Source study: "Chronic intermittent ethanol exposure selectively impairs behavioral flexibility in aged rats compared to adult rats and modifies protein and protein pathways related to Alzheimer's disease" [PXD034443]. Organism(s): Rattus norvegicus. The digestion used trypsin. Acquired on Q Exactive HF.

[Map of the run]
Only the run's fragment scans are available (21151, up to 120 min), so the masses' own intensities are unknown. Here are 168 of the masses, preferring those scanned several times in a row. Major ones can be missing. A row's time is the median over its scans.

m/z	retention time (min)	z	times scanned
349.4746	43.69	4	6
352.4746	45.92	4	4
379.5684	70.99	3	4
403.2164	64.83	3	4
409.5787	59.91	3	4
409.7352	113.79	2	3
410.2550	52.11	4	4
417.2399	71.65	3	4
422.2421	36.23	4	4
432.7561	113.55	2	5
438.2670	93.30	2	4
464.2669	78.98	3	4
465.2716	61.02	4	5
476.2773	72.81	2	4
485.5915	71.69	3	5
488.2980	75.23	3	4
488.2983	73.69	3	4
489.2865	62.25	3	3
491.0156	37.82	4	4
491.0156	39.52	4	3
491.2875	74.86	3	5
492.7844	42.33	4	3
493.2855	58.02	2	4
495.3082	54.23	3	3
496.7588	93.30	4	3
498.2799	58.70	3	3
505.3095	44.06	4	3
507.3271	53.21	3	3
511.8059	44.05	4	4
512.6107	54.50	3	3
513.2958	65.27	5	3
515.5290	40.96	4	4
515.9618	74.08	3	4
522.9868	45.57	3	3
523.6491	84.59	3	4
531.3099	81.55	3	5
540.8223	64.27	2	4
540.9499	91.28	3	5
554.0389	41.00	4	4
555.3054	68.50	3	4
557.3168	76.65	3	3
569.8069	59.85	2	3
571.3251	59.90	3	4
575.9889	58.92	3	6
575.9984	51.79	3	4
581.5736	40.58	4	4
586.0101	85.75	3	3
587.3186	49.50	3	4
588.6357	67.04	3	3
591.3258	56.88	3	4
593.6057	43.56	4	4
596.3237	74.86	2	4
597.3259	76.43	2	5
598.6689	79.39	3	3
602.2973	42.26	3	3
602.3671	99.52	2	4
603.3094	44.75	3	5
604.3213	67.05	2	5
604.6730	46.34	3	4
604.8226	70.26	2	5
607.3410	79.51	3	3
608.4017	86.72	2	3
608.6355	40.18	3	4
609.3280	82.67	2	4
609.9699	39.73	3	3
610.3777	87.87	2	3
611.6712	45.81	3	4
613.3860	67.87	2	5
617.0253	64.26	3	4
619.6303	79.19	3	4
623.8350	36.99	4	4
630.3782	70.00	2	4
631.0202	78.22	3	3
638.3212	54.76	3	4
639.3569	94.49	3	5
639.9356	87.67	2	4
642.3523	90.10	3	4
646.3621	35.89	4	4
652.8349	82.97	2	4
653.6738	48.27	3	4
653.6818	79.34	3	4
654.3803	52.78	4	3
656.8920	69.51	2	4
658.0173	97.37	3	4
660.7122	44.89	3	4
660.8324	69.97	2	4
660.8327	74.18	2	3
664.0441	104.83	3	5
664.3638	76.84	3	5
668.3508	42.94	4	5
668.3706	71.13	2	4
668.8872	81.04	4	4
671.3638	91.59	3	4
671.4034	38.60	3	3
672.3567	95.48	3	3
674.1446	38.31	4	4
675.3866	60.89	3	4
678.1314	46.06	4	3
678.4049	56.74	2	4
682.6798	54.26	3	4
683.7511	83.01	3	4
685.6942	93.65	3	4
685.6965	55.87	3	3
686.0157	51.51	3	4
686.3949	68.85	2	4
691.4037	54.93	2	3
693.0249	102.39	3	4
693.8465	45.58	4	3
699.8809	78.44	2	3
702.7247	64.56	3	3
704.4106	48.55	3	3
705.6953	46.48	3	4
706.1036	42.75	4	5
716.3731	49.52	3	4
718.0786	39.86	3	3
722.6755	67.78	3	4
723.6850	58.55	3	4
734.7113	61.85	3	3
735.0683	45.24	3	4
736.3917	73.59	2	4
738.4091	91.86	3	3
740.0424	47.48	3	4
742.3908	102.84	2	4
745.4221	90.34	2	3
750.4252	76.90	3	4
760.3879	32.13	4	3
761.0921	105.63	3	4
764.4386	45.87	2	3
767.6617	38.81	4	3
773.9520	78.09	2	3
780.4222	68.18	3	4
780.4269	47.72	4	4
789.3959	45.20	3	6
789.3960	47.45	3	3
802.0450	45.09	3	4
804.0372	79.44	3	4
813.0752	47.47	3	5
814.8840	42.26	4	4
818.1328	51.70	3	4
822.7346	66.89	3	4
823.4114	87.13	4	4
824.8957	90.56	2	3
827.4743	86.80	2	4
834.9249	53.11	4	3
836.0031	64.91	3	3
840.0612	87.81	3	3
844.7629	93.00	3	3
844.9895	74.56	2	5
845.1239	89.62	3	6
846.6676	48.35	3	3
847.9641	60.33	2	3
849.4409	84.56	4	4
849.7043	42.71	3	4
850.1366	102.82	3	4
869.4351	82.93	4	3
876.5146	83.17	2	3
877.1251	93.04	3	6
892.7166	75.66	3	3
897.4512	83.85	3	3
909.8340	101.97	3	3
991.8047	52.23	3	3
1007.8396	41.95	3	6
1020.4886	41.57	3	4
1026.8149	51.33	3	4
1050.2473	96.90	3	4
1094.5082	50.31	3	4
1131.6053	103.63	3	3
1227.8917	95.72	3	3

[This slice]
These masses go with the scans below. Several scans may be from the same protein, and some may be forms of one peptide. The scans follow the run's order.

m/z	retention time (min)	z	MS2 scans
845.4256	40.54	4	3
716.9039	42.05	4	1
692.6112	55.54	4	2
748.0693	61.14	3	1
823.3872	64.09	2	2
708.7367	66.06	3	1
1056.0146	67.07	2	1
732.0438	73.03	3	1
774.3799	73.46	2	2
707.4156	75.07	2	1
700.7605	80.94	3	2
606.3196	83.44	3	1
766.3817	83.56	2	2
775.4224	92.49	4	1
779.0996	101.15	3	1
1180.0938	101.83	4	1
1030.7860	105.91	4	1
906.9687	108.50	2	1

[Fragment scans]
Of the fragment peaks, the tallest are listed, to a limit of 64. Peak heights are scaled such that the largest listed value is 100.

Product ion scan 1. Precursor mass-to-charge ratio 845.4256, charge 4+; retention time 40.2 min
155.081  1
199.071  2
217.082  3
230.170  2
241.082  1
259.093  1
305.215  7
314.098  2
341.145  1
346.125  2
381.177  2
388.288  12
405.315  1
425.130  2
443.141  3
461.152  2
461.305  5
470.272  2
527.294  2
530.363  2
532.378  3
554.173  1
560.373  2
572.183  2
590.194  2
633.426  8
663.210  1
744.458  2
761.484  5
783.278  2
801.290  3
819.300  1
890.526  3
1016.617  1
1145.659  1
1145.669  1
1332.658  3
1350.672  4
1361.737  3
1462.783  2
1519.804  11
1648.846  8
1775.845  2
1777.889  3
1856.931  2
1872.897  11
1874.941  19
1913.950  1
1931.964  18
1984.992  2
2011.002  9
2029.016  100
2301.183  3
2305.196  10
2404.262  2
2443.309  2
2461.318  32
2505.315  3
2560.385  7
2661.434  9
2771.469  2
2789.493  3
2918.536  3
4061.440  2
Best candidate: EDSEEQTVK[+304.2071]PGPEEGTSEEGK[+304.2071]GPPTR
Reliability: 0.95
Protein: Microtubule-associated protein 1A (Map1a, P34926)
Peak assignments: internal-PG (155.081), a2+ (217.082), internal-EE-H2O (241.082), internal-EE (259.093), tag ion (305.215), b3-H2O+ (314.098), internal-SEE (346.125), internal-PGPE (381.177), b4-H2O+ (443.141), b4+ (461.152), y4+ (470.272), y5+ (527.294), internal-K[+304.2071]P (530.363), internal-VK[+304.2071] (532.378), b5-H2O+ (572.183), b5+ (590.194), internal-TVK[+304.2071] (633.426), internal-QTVK[+304.2071] (761.484), b7-H2O+ (801.290), b7+ (819.300), y7+ (1016.617), y8+ (1145.659), b9-H2O+ (1332.658), b9+ (1350.672), y10+ (1361.737), y11+ (1462.783), y12+ (1519.804), y13+ (1648.846), y14+ (1777.889), y15-H2O+ (1856.931), y15+ (1874.941), y16-H2O+ (1913.950), y16+ (1931.964), y17-H2O+ (2011.002), y17+ (2029.016), y18-H2O+ (2443.309), y18+ (2461.318), y19+ (2560.385), y20+ (2661.434), y21-H2O+ (2771.469), y21+ (2789.493), y22+ (2918.536)

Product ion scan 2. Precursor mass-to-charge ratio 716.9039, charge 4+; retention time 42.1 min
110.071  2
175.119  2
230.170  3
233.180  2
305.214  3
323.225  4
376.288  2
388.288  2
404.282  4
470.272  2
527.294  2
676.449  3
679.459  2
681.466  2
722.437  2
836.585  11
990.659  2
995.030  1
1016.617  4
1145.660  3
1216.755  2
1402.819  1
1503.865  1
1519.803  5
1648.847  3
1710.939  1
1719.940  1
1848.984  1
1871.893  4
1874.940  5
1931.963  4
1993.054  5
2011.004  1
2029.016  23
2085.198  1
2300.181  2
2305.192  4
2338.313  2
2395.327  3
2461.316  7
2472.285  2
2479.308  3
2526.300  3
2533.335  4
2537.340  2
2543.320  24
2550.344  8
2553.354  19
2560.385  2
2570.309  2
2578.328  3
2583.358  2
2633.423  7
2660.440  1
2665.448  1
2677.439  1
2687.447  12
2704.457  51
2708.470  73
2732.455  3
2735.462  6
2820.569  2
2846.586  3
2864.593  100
Against scan 1, this peptide measures about 514.09 Da lighter. The peaks in common include that scan's y7+, y8+, y12+, y13+, y15+, y16+, y17+ and y18+. Moved by the same mass: scan 1's b9+ to 836.585 (b2+ here).
Best candidate: [+304.2071]-VK[+304.2071]PGPEEGTSEEGK[+304.2071]GPPTR
Reliability: 0.99
Protein: Microtubule-associated protein 1A (Map1a, P34926)
Peak assignments: y1+ (175.119), tag ion (305.214), a1+ (376.288), b1+ (404.282), y4+ (470.272), y5+ (527.294), b2+ (836.585), b4+ (990.659), y7+ (1016.617), y8+ (1145.660), b6+ (1216.755), b8+ (1402.819), b9+ (1503.865), y12+ (1519.803), y13+ (1648.847), b11+ (1719.940), b12+ (1848.984), y15+ (1874.940), y16+ (1931.963), y17-H2O+ (2011.004), y17+ (2029.016), b14+ (2338.313), b15+ (2395.327), y18+ (2461.316), p+ (2864.593)

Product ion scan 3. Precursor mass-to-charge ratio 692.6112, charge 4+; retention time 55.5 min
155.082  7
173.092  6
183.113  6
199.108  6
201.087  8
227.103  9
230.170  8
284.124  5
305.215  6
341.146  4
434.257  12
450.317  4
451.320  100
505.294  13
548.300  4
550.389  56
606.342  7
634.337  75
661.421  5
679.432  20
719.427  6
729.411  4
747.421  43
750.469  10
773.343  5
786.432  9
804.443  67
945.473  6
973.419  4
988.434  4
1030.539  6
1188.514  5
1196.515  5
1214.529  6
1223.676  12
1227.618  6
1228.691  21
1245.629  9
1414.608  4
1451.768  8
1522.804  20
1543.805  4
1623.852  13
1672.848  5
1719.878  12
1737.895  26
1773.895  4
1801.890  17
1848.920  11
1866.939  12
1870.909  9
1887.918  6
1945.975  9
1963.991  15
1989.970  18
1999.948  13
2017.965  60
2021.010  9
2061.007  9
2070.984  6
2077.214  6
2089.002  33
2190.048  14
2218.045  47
Best candidate: [+304.2071]-EAELGPENTAAREESEAEVK[+304.2071]
Reliability: 0.99
Protein: Microtubule-associated protein 1A (Map1a, P34926)
Peak assignments: internal-GP (155.082), internal-TA (173.092), internal-PE-CO (199.108), internal-AE (201.087), internal-PE (227.103), internal-GPE (284.124), tag ion (305.215), internal-PEN (341.146), b1+ (434.257), y1+ (451.320), b2+ (505.294), y7++ (548.300), y2+ (550.389), a3+ (606.342), b3+ (634.337), y3-H2O+ (661.421), y3+ (679.432), a4+ (719.427), b4-H2O+ (729.411), b4+ (747.421), y4+ (750.469), b5-H2O+ (786.432), b5+ (804.443), b7+ (1030.539), b9-H2O+ (1227.618), b9+ (1245.629), y10+ (1451.768), y11+ (1522.804), b12+ (1543.805), y12+ (1623.852), b13+ (1672.848), y13-H2O+ (1719.878), y13+ (1737.895), a14+ (1773.895), b14+ (1801.890), y14-H2O+ (1848.920), y14+ (1866.939), b15-H2O+ (1870.909), y15-H2O+ (1945.975), y15+ (1963.991), a16+ (1989.970), b16-H2O+ (1999.948), b16+ (2017.965), y16+ (2021.010), a17+ (2061.007), b17-H2O+ (2070.984), b17+ (2089.002), a18+ (2190.048), b18+ (2218.045)

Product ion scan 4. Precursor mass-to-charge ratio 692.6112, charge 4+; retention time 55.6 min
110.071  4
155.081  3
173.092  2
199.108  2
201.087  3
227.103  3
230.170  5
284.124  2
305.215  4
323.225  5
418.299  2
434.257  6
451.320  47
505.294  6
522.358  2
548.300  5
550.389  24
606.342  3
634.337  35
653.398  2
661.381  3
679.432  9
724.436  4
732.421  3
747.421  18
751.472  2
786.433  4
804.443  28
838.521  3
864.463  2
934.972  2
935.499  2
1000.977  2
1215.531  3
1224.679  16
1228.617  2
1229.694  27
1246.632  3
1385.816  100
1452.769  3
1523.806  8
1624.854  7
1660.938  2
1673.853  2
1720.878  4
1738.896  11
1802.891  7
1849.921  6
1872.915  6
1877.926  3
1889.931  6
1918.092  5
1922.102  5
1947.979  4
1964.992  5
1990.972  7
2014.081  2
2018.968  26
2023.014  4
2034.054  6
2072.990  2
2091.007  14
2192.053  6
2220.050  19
Same precursor as scan 3 and at about the same time. The peaks in common include scan 3's b2+, b3+, b4+, b5+, y1+, y2+, y3+ and y7++.
Best candidate: [+304.2071]-EAELGPENTAAREESEAEVK[+304.2071]
Reliability: 0.90
Protein: Microtubule-associated protein 1A (Map1a, P34926)
Peak assignments: internal-GPE (284.124), tag ion (305.215), b1+ (434.257), y1+ (451.320), b2+ (505.294), y7++ (548.300), y2+ (550.389), a3+ (606.342), b3+ (634.337), y3+ (679.432), b4+ (747.421), b5-H2O+ (786.433), b5+ (804.443), b16-NH3++ (1000.977), y13-NH3+ (1720.878), y14-NH3+ (1849.921)

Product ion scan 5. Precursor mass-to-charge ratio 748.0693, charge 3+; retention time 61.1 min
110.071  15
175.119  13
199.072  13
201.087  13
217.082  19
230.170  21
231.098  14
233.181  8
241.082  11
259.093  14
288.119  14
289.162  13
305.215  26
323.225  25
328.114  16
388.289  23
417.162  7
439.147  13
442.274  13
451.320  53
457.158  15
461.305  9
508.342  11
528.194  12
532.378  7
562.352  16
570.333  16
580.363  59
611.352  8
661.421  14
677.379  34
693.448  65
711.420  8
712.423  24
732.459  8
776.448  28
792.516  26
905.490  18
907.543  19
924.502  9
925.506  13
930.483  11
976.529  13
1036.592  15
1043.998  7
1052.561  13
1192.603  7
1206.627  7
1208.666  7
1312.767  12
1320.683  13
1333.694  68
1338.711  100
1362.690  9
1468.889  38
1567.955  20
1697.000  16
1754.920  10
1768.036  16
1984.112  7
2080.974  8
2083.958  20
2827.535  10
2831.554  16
Best candidate: EESEAEVK[+304.2071]EDVIEK[+304.2071]
Reliability: 0.99
Protein: Microtubule-associated protein 1A (Map1a, P34926)
Peak assignments: a2+ (231.098), b2-H2O+ (241.082), b2+ (259.093), internal-SEA (288.119), tag ion (305.215), b3-H2O+ (328.114), internal-ESEA (417.162), y1+ (451.320), b4-H2O+ (457.158), b5-H2O+ (528.194), y2-H2O+ (562.352), y2+ (580.363), internal-EVK[+304.2071] (661.421), internal-K[+304.2071]ED (677.379), y3+ (693.448), internal-AEVK[+304.2071] (732.459), internal-VK[+304.2071]ED (776.448), y4+ (792.516), y5+ (907.543), y6+ (1036.592), b8+ (1206.627), y7+ (1468.889), y8+ (1567.955), y9+ (1697.000), y10+ (1768.036), y12+ (1984.112)

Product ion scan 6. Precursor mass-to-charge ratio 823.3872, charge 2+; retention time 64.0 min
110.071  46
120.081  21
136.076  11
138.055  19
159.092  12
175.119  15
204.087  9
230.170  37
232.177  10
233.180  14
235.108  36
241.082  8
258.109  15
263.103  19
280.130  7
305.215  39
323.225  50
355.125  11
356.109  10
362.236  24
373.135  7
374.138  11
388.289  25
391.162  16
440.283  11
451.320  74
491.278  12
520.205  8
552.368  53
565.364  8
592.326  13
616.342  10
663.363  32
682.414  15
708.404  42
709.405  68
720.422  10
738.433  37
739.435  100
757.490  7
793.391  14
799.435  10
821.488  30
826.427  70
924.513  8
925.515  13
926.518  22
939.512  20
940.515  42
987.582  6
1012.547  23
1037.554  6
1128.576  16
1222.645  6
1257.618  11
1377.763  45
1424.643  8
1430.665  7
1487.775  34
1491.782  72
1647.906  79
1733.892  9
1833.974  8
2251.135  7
Best candidate: DFQEDSWGETK[+304.2071]
Reliability: 0.99
Protein: Microtubule-associated protein 1A (Map1a, P34926)
Peak assignments: imm F (120.081), imm W (159.092), a2+ (235.108), b2+ (263.103), tag ion (305.215), b3-NH3+ (374.138), b3+ (391.162), y1+ (451.320), b4+ (520.205), y2+ (552.368), y4-H2O+ (720.422), y4+ (738.433), y5+ (924.513)

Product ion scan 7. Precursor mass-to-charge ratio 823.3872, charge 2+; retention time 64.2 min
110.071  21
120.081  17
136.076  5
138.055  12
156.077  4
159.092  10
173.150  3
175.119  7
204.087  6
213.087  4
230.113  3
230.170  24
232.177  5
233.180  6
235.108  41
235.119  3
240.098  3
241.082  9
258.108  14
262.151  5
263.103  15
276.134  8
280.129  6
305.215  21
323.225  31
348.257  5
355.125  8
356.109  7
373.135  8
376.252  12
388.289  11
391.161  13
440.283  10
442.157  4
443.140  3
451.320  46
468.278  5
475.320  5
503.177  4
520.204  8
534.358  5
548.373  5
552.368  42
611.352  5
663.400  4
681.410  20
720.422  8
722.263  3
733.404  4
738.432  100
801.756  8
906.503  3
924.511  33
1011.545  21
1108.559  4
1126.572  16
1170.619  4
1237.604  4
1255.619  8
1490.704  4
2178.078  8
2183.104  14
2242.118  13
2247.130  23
The same precursor as scan 6 and at about the same time. The peaks in common include that scan's b2+, b3+, b4+, y1+, y2+, y4+ and y5+.
Best candidate: DFQEDSWGETK[+304.2071]
Reliability: 0.99
Protein: Microtubule-associated protein 1A (Map1a, P34926)
Peak assignments: imm F (120.081), imm W (159.092), internal-QE-CO (230.113), a2+ (235.108), internal-QE-H2O (240.098), internal-QE (258.108), b2+ (263.103), internal-FQ (276.134), tag ion (305.215), internal-QED-H2O (355.125), internal-QED (373.135), b3+ (391.161), y1+ (451.320), b4-NH3+ (503.177), b4+ (520.204), y2-H2O+ (534.358), y2+ (552.368), y3-H2O+ (663.400), y3+ (681.410), y4-H2O+ (720.422), b6+ (722.263), y4+ (738.432), y5-H2O+ (906.503), y5+ (924.511), y6+ (1011.545), y7-H2O+ (1108.559), y7+ (1126.572), y8-H2O+ (1237.604), y8+ (1255.619)

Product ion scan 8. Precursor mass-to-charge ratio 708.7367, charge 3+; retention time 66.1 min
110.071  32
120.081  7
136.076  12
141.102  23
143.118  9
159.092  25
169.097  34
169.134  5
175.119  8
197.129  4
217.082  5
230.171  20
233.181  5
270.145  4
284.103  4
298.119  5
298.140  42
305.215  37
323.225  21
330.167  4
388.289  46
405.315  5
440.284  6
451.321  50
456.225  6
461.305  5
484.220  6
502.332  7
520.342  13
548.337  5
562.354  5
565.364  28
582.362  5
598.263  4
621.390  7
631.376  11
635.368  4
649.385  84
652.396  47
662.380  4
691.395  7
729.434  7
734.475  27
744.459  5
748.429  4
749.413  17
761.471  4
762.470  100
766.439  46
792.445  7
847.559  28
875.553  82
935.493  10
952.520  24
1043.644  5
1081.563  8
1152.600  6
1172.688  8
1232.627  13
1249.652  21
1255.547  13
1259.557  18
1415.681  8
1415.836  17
Best candidate: K[+304.2071]SELLPAEWNSNK[+304.2071]
Reliability: 0.85
Competing matches: [+304.2071]-KSELLPAEWNSNK[+304.2071] (0.15)
Protein: Proteasome inhibitor PI31 subunit (Psmf1, Q5XIU5)
Peak assignments, taking the likeliest candidate: internal-PA-CO (141.102), imm W (159.092), internal-PA (169.097), internal-SE (217.082), internal-PAE (298.140), tag ion (305.215), internal-SEL (330.167), a1+ (405.315), y1+ (451.321), internal-PAEW (484.220), b2-H2O+ (502.332), b2+ (520.342), y2-NH3+ (548.337), y2+ (565.364), internal-PAEWN (598.263), a3+ (621.390), b3-H2O+ (631.376), y3-NH3+ (635.368), b3+ (649.385), y3+ (652.396), a4+ (734.475), b4-H2O+ (744.459), y4-H2O+ (748.429), y4-NH3+ (749.413), b4+ (762.470), y4+ (766.439), a5+ (847.559), b5+ (875.553), y5-NH3+ (935.493), y5+ (952.520), b7+ (1043.644), y6+ (1081.563), y7+ (1152.600), b8+ (1172.688), y8-NH3+ (1232.627), y8+ (1249.652)

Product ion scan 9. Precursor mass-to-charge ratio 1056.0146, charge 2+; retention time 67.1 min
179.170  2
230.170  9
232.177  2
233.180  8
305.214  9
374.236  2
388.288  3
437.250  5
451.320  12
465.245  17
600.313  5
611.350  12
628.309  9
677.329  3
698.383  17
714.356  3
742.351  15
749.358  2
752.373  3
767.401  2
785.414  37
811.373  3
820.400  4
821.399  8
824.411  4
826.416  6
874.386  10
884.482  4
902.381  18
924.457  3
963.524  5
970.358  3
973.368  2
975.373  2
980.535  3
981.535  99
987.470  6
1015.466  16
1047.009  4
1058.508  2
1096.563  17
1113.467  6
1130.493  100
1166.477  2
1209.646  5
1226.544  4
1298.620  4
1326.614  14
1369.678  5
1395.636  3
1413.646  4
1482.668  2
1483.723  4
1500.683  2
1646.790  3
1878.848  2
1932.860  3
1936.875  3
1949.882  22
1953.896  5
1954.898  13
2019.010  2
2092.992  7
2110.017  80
Best candidate: [+304.2071]-C[+57.0215]YNC[+57.0215]LDPVSSC[+57.0215]K[+304.2071]
Reliability: 0.99
Protein: CD59 glycoprotein (Cd59, P27274)
Peak assignments: tag ion (305.214), a1+ (437.250), y1+ (451.320), b1+ (465.245), a2+ (600.313), y2+ (611.350), b2+ (628.309), y3+ (698.383), a3+ (714.356), b3+ (742.351), y4-H2O+ (767.401), y4+ (785.414), a4+ (874.386), y5+ (884.482), b4+ (902.381), y6-H2O+ (963.524), y6+ (981.535), a5+ (987.470), b5+ (1015.466), p-H2O++ (1047.009), y7+ (1096.563), b6-NH3+ (1113.467), b6+ (1130.493), y8+ (1209.646), a8+ (1298.620), b8+ (1326.614), y9+ (1369.678), b9-H2O+ (1395.636), b9+ (1413.646), b10-H2O+ (1482.668), y10+ (1483.723), b10+ (1500.683), y11+ (1646.790)

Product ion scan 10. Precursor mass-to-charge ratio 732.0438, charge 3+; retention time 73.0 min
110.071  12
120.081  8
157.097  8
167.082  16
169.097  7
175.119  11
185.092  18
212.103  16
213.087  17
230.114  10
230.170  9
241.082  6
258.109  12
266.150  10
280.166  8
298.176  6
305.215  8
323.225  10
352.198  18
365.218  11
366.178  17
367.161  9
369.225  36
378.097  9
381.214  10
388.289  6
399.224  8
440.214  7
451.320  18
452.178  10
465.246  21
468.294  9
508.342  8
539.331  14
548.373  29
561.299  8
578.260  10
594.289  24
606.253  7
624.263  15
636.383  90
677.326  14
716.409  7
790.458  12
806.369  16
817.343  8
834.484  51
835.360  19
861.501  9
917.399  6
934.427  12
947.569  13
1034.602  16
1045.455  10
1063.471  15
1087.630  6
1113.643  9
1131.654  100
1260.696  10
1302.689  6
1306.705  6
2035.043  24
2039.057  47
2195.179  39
Best candidate: QEPDPGPNVEPSITPPAVPPR
Reliability: 0.99
Protein: Microtubule-associated protein 1A (Map1a, P34926)
Peak assignments: internal-PS-CO (157.097), internal-PS-H2O (167.082), internal-PA (169.097), y1+ (175.119), internal-PS (185.092), internal-PN (212.103), internal-PD (213.087), a2+ (230.114), b2-NH3+ (241.082), b2+ (258.109), internal-PPA (266.150), internal-PSI-H2O (280.166), internal-PSI (298.176), y3-NH3+ (352.198), internal-PPAV (365.218), internal-PGPN (366.178), internal-PDPG (367.161), y3+ (369.225), internal-PSIT (399.224), internal-PNVE (440.214), b4-H2O+ (452.178), internal-PGPNV (465.246), y4+ (468.294), y5+ (539.331), internal-PDPGPN (578.260), internal-PGPNVE (594.289), b6-H2O+ (606.253), b6+ (624.263), y6+ (636.383), y7-NH3+ (716.409), b8-H2O+ (817.343), y8+ (834.484), b8+ (835.360), b9-NH3+ (917.399), b9+ (934.427), y9+ (947.569), y10+ (1034.602), b10-H2O+ (1045.455), b10+ (1063.471), y11-H2O+ (1113.643), y11+ (1131.654), y12+ (1260.696)

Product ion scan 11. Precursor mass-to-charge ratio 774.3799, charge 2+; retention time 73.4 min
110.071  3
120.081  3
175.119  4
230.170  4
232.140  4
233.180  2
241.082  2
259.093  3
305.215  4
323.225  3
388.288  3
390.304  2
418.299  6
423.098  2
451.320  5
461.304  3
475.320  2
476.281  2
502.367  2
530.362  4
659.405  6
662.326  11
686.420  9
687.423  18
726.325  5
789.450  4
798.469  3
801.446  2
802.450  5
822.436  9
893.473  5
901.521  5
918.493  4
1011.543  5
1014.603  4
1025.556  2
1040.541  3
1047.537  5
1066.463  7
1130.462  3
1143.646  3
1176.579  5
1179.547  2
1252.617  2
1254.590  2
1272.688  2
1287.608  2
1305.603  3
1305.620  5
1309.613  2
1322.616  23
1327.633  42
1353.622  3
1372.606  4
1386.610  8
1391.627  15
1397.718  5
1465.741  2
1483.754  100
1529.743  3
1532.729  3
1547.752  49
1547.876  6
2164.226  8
Best candidate: [+304.2071]-LGMTDAFM[+15.9949]EGR
Reliability: 0.90
Protein: Serpin B6 (Serpinb6a, A0ABK0LM84)
Peak assignments: imm F (120.081), y1+ (175.119), y2+ (232.140), tag ion (305.215), a1+ (390.304), b1+ (418.299), b2+ (475.320), y6-CH4SO+ (662.326), y6+ (726.325), b5+ (822.436), b6+ (893.473), b7+ (1040.541), y10-CH4SO+ (1066.463), y10+ (1130.462), b9-CH4SO+ (1252.617), p+ (1547.752)

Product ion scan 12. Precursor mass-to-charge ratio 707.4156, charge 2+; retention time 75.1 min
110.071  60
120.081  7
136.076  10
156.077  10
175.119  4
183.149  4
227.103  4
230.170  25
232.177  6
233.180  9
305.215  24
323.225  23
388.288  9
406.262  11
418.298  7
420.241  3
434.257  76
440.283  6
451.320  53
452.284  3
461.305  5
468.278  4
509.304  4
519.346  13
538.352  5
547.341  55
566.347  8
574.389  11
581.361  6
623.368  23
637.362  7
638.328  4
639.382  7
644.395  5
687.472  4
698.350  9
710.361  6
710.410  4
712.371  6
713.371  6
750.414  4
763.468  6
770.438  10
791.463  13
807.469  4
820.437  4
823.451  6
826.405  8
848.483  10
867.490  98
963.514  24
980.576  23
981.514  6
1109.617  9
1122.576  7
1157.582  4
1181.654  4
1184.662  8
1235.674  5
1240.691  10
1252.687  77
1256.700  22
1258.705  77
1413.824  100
Best candidate: [+304.2071]-ELPFGDK[+304.2071]
Reliability: 0.99
Protein: Cold shock domain-containing protein E1 (Csde1, P18395)
Peak assignments: imm F (120.081), tag ion (305.215), a1+ (406.262), b1+ (434.257), y1+ (451.320), a2+ (519.346), b2+ (547.341), y2+ (566.347), y3+ (623.368), b3+ (644.395), a4+ (763.468), y4+ (770.438), b4+ (791.463), b5+ (848.483), y5+ (867.490), b6+ (963.514), y6+ (980.576), p+ (1413.824)

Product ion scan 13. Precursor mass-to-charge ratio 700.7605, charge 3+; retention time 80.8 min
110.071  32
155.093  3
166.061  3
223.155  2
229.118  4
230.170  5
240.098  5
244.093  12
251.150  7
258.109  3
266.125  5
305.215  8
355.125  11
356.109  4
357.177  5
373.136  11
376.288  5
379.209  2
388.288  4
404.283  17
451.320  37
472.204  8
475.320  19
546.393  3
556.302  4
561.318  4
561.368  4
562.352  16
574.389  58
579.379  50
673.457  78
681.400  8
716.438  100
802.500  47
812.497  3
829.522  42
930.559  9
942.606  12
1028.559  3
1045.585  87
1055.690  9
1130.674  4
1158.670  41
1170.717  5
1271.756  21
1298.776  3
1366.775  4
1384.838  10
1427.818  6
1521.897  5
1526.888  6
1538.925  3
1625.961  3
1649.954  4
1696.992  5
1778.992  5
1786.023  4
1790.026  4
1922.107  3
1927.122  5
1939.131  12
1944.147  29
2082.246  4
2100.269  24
Best candidate: [+304.2071]-VAVVEQDLIIHQK[+304.2071]
Reliability: 0.99
Protein: Microtubule-associated protein 1A (Map1a, P34926)
Peak assignments: imm H (110.071), internal-IH-CO (223.155), internal-VE (229.118), internal-EQ-H2O (240.098), internal-QD (244.093), internal-IH (251.150), internal-EQ (258.109), internal-HQ (266.125), tag ion (305.215), internal-EQD-H2O (355.125), internal-VEQ (357.177), internal-EQD (373.136), a1+ (376.288), internal-IHQ (379.209), b1+ (404.283), y1+ (451.320), internal-VEQD (472.204), b2+ (475.320), a3+ (546.393), y2-H2O+ (561.368), y2-NH3+ (562.352), b3+ (574.389), y2+ (579.379), b4+ (673.457), y3+ (716.438), b5+ (802.500), y4-NH3+ (812.497), y4+ (829.522), b6+ (930.559), y5+ (942.606), b7-NH3+ (1028.559), b7+ (1045.585), y6+ (1055.690), a8+ (1130.674), b8+ (1158.670), y7+ (1170.717), b9+ (1271.756), y8+ (1298.776), b10+ (1384.838), y9+ (1427.818), b11+ (1521.897), y10+ (1526.888), y11+ (1625.961), b12+ (1649.954), y12+ (1696.992), p+ (2100.269)

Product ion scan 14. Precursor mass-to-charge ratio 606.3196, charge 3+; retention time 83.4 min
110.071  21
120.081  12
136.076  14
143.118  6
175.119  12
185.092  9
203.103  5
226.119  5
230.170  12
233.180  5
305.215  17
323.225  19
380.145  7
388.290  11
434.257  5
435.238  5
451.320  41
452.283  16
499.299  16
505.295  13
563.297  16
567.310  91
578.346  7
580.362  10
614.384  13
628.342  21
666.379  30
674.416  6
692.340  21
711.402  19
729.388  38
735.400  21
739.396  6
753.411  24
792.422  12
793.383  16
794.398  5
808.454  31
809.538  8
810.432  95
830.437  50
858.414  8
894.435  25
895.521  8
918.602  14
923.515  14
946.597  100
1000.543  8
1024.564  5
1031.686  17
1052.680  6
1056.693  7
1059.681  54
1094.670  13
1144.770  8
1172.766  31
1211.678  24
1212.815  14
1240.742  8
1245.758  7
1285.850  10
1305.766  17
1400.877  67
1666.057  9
Best candidate: [+304.2071]-FDVSGLTTEQM[+15.9949]LR
Reliability: 0.99
Protein: Exopolyphosphatase PRUNE1 (Prune1, Q6AYG3)
Peak assignments: imm F (120.081), y1+ (175.119), tag ion (305.215), y3+ (435.238), b1+ (452.283), y4-CH4SO+ (499.299), y4+ (563.297), b2+ (567.310), y5-CH4SO+ (628.342), b3+ (666.379), y5+ (692.340), y6-CH4SO+ (729.388), b4-H2O+ (735.400), b4+ (753.411), b5-H2O+ (792.422), y6+ (793.383), b5+ (810.432), y7-CH4SO+ (830.437), y7+ (894.435), a6+ (895.521), b6+ (923.515), y9-CH4SO+ (1000.543), b7+ (1024.564)

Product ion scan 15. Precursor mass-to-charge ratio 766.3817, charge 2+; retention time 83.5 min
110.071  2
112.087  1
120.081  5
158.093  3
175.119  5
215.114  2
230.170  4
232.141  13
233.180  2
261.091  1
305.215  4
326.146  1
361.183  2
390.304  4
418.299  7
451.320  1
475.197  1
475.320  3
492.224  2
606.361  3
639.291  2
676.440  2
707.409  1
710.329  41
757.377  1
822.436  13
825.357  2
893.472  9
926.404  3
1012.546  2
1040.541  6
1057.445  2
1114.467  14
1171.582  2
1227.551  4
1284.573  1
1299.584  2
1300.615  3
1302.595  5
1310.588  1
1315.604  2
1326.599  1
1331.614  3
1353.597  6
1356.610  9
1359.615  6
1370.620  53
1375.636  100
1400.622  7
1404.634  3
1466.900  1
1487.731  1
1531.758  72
Against scan 11, this peptide measures about 16.00 Da lighter. Recurring here: scan 11's b1+, b2+, b5+, b6+, b7+, y1+ and y2+. Shifted by that mass: scan 11's y6+ to 710.329, y10+ to 1114.467.
Best candidate: [+304.2071]-LGMTDAFMEGR
Reliability: 0.99
Protein: Serpin B6 (Serpinb6a, A0ABK0LM84)
Peak assignments: imm R-NH3 (112.087), imm F (120.081), y1-NH3+ (158.093), y1+ (175.119), y2-NH3+ (215.114), y2+ (232.141), tag ion (305.215), y3+ (361.183), a1+ (390.304), b1+ (418.299), y4-NH3+ (475.197), b2+ (475.320), y4+ (492.224), b3+ (606.361), y5+ (639.291), b4+ (707.409), y6+ (710.329), p-H2O++ (757.377), b5+ (822.436), y7+ (825.357), b6+ (893.472), y8+ (926.404), a7+ (1012.546), b7+ (1040.541), y9+ (1057.445), y10+ (1114.467), b8+ (1171.582), b9+ (1300.615), p+ (1531.758)

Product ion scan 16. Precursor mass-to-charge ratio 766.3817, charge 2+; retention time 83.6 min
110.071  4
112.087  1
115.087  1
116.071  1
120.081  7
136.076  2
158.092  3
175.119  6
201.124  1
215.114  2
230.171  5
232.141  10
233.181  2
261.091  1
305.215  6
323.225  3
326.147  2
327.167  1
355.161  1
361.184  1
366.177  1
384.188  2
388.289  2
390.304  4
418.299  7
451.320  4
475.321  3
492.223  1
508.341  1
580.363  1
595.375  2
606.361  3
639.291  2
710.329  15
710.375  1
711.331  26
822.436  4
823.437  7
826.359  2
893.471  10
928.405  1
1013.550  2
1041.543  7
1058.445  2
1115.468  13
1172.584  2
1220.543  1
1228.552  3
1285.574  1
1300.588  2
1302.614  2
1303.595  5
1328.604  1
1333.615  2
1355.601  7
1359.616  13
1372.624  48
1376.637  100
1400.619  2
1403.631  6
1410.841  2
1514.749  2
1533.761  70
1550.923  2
The same precursor as scan 15 and at about the same time. Shared peaks include scan 15's b5+, b6+, y1+, y2+, y3+, y4+, y5+ and y6+.
Best candidate: [+304.2071]-LGMTDAFMEGR
Reliability: 0.99
Protein: Serpin B6 (Serpinb6a, A0ABK0LM84)
Peak assignments: imm R-NH3 (112.087), imm F (120.081), y1-NH3+ (158.092), y1+ (175.119), y2-NH3+ (215.114), y2+ (232.141), tag ion (305.215), y3+ (361.184), a1+ (390.304), b1+ (418.299), b2+ (475.321), y4+ (492.223), b3+ (606.361), y5+ (639.291), y6+ (710.329), b5+ (822.436), b6+ (893.471)

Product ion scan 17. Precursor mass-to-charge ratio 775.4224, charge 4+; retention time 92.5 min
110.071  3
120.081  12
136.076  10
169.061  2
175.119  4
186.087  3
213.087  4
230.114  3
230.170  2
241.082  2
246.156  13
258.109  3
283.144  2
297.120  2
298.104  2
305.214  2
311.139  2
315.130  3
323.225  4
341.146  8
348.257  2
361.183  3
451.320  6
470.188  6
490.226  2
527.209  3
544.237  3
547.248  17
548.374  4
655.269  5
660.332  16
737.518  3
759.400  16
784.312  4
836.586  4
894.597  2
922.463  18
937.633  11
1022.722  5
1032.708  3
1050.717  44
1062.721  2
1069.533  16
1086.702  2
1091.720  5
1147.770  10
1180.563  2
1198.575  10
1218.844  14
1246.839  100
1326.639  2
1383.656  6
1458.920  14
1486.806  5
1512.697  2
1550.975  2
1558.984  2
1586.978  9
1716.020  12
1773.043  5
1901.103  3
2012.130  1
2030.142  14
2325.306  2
Best candidate: [+304.2071]-K[+304.2071]VTLPVPDQEGQEFYVLGEDAR
Reliability: 0.99
Protein: UBX domain protein 6 (Ubxn6, A0A0G2K012)
Peak assignments: imm F (120.081), imm Y (136.076), y1+ (175.119), internal-GQ (186.087), internal-PD (213.087), internal-QE-CO (230.114), y2+ (246.156), internal-QE (258.109), internal-FY-CO (283.144), internal-QEG-H2O (297.120), tag ion (305.214), internal-FY (311.139), internal-QEG (315.130), internal-PDQ (341.146), y3+ (361.183), internal-PDQE (470.188), y4+ (490.226), internal-PDQEG (527.209), y5+ (547.248), internal-PDQEGQ (655.269), y6+ (660.332), b1+ (737.518), y7+ (759.400), b2+ (836.586), y8+ (922.463), b3+ (937.633), a4+ (1022.722), b4-H2O+ (1032.708), b4+ (1050.717), y9+ (1069.533), b5+ (1147.770), y10-H2O+ (1180.563), y10+ (1198.575), a6+ (1218.844), b6+ (1246.839), y11+ (1326.639), y12+ (1383.656), b8+ (1458.920), y13+ (1512.697), a9+ (1558.984), b9+ (1586.978), b10+ (1716.020), b11+ (1773.043), b12+ (1901.103), b13-H2O+ (2012.130), b13+ (2030.142)

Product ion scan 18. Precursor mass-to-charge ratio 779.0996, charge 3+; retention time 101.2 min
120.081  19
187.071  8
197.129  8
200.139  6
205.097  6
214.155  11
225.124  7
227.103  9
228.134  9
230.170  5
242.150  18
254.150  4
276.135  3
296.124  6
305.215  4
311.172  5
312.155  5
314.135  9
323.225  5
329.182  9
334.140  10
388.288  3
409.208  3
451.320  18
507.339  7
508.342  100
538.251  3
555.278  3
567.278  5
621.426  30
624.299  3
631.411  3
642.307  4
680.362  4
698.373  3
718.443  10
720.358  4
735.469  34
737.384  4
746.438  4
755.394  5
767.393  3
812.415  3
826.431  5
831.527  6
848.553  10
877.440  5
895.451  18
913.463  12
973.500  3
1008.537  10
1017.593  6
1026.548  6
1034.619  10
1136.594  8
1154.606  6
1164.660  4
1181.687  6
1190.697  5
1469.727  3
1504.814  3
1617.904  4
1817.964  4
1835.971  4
Best candidate: QLSPESLGTLQFGELNLGK[+304.2071]
Reliability: 0.99
Protein: Microtubule-associated protein 1A (Map1a, P34926)
Peak assignments: imm F (120.081), internal-GE (187.071), internal-LN-CO (200.139), internal-FG (205.097), a2+ (214.155), b2-NH3+ (225.124), internal-PE (227.103), internal-LN (228.134), b2+ (242.150), internal-QF (276.135), internal-SPE-H2O (296.124), tag ion (305.215), b3-H2O+ (311.172), b3-NH3+ (312.155), internal-SPE (314.135), b3+ (329.182), internal-FGE (334.140), b4-NH3+ (409.208), y1+ (451.320), y2+ (508.342), b5-NH3+ (538.251), b5+ (555.278), y3+ (621.426), b6-H2O+ (624.299), b6+ (642.307), y4-NH3+ (718.443), y4+ (735.469), b7-H2O+ (737.384), b7+ (755.394), b8+ (812.415), y5-NH3+ (831.527), y5+ (848.553), b9-H2O+ (895.451), b9+ (913.463), b10-H2O+ (1008.537), y7-NH3+ (1017.593), b10+ (1026.548), y7+ (1034.619), b11-H2O+ (1136.594), b11+ (1154.606), y8-NH3+ (1164.660), y8+ (1181.687), b14-H2O+ (1469.727)

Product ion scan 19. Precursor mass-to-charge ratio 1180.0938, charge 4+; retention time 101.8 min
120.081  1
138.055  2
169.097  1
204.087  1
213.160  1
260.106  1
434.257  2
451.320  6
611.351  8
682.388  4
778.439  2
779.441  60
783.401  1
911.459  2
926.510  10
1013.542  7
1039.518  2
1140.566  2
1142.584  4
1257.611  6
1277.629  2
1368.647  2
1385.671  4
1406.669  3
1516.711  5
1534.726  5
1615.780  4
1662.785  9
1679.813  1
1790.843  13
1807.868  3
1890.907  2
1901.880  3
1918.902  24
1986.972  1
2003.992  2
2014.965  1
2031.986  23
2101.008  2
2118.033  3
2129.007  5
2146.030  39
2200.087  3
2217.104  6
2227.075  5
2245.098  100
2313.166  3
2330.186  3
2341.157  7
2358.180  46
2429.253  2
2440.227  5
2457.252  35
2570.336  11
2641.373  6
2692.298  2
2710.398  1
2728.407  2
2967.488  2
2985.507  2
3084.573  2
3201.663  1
Best candidate: [+304.2071]-EWYQQTHEQQQQLNVLVLASSSTVVMQDESFPAC[+57.0215]K[+304.2071]
Reliability: 0.99
Protein: Microtubule-associated protein 1A (Map1a, P34926)
Peak assignments: imm F (120.081), internal-PA (169.097), internal-VL (213.160), internal-MQ (260.106), b1+ (434.257), y1+ (451.320), y2+ (611.351), y3+ (682.388), y4+ (779.441), b3+ (783.401), b4+ (911.459), y5+ (926.510), y6+ (1013.542), b5+ (1039.518), b6+ (1140.566), y7+ (1142.584), y8+ (1257.611), b7+ (1277.629), y9-NH3+ (1368.647), y9+ (1385.671), b8+ (1406.669), y10+ (1516.711), b9+ (1534.726), y11+ (1615.780), b10+ (1662.785), b11+ (1790.843), a12+ (1890.907), b12-NH3+ (1901.880), b12+ (1918.902), a13+ (2003.992), b13-NH3+ (2014.965), b13+ (2031.986), a14+ (2118.033), b14-NH3+ (2129.007), b14+ (2146.030), a15+ (2217.104), b15-H2O+ (2227.075), b15+ (2245.098), a16+ (2330.186), b16-NH3+ (2341.157), b16+ (2358.180), a17+ (2429.253), b17-NH3+ (2440.227), b17+ (2457.252), b18+ (2570.336), b19+ (2641.373), b20-H2O+ (2710.398), b20+ (2728.407), b23-H2O+ (2985.507), b24-H2O+ (3084.573), b25+ (3201.663)

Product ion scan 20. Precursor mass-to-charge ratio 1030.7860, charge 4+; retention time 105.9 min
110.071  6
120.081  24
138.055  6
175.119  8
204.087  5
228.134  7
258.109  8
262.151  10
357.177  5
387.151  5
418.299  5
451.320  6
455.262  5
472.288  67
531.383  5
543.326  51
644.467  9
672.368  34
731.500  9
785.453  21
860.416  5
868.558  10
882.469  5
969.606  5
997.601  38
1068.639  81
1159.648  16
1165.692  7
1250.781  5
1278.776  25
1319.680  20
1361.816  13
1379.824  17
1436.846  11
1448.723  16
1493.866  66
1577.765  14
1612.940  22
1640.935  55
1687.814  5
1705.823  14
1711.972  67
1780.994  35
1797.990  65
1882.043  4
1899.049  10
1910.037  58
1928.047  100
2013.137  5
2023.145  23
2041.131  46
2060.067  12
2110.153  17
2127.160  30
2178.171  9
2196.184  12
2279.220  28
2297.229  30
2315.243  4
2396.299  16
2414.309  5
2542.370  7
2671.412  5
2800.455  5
Best candidate: [+304.2071]-LLISHEAPLTGGFASEISSTVQEEC[+57.0215]FLNLEAPISR
Reliability: 0.99
Protein: 2-oxoisovalerate dehydrogenase subunit beta, mitochondrial (Bckdhb, P35738)
Peak assignments: imm H (110.071), imm F (120.081), y1+ (175.119), y4-NH3++ (228.134), internal-QE (258.109), y2+ (262.151), internal-VQE (357.177), internal-QEE (387.151), b1+ (418.299), y4-NH3+ (455.262), y4+ (472.288), b2+ (531.383), y5+ (543.326), b3+ (644.467), y6+ (672.368), b4+ (731.500), y7+ (785.453), b5+ (868.558), y8-NH3+ (882.469), a6+ (969.606), b6+ (997.601), b7+ (1068.639), y10+ (1159.648), b8+ (1165.692), a9+ (1250.781), b9+ (1278.776), y11+ (1319.680), b10-H2O+ (1361.816), b10+ (1379.824), b11+ (1436.846), y12+ (1448.723), b12+ (1493.866), y13+ (1577.765), a13+ (1612.940), b13+ (1640.935), y14-H2O+ (1687.814), y14+ (1705.823), b14+ (1711.972), b15-H2O+ (1780.994), b16-H2O+ (1910.037), b16+ (1928.047), a17+ (2013.137), b17+ (2041.131), b18-H2O+ (2110.153)

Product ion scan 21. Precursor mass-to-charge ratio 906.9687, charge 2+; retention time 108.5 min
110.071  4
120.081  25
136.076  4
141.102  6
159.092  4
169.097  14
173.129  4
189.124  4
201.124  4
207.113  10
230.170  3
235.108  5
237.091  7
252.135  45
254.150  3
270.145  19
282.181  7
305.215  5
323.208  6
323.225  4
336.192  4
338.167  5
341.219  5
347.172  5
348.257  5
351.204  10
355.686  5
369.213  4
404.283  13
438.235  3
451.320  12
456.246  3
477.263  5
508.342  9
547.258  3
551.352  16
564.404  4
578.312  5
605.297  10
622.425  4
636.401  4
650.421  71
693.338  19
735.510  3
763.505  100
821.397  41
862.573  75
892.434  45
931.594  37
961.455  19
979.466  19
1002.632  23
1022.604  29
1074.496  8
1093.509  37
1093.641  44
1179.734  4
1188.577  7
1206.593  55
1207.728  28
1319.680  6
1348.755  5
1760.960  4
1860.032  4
Best candidate: [+304.2071]-GDTDQASNILASFGL
Reliability: 0.99
Protein: Matrin-3 (Matr3, P43244)
Peak assignments: imm F (120.081), y2+ (189.124), tag ion (305.215), y3+ (336.192), internal-NIL (341.219), b2+ (477.263), b3+ (578.312), b4+ (693.338), b5+ (821.397), b6+ (892.434), b7-H2O+ (961.455), b7+ (979.466), b8+ (1093.509), b9-H2O+ (1188.577), b9+ (1206.593), b10+ (1319.680)

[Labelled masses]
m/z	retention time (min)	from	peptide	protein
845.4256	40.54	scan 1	EDSEEQTVK[+304.2071]PGPEEGTSEEGK[+304.2071]GPPTR	Map1a
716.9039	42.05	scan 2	[+304.2071]-VK[+304.2071]PGPEEGTSEEGK[+304.2071]GPPTR	Map1a
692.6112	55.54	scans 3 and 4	[+304.2071]-EAELGPENTAAREESEAEVK[+304.2071]	Map1a
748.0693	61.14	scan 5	EESEAEVK[+304.2071]EDVIEK[+304.2071]	Map1a
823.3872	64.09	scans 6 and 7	DFQEDSWGETK[+304.2071]	Map1a
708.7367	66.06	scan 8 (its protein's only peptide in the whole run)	K[+304.2071]SELLPAEWNSNK[+304.2071] (site uncertain)	Psmf1 (rests on one peptide)
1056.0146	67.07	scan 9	[+304.2071]-C[+57.0215]YNC[+57.0215]LDPVSSC[+57.0215]K[+304.2071]	Cd59
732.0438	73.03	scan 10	QEPDPGPNVEPSITPPAVPPR	Map1a
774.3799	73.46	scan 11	[+304.2071]-LGMTDAFM[+15.9949]EGR	Serpinb6a
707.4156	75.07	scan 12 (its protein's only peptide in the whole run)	[+304.2071]-ELPFGDK[+304.2071]	Csde1 (rests on one peptide)
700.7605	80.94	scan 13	[+304.2071]-VAVVEQDLIIHQK[+304.2071]	Map1a
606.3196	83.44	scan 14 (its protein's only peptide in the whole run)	[+304.2071]-FDVSGLTTEQM[+15.9949]LR	Prune1 (rests on one peptide)
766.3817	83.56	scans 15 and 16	[+304.2071]-LGMTDAFMEGR	Serpinb6a
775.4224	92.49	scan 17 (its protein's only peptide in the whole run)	[+304.2071]-K[+304.2071]VTLPVPDQEGQEFYVLGEDAR	Ubxn6 (rests on one peptide)
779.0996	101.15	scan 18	QLSPESLGTLQFGELNLGK[+304.2071]	Map1a
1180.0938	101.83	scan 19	[+304.2071]-EWYQQTHEQQQQLNVLVLASSSTVVMQDESFPAC[+57.0215]K[+304.2071]	Map1a
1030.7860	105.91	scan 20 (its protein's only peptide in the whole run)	[+304.2071]-LLISHEAPLTGGFASEISSTVQEEC[+57.0215]FLNLEAPISR	Bckdhb (rests on one peptide)
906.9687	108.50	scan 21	[+304.2071]-GDTDQASNILASFGL	Matr3

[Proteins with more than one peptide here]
- Scans 1, 2, 3, 4, 5, 6, 7, 10, 13, 18 and 19: 9 peptides of Microtubule-associated protein 1A (Map1a, P34926). These scans cover residues 629-654, 1017-1027, 1035-1060, 1204-1222, 1346-1358, 2013-2033 and 2737-2771 of its 2774 residues.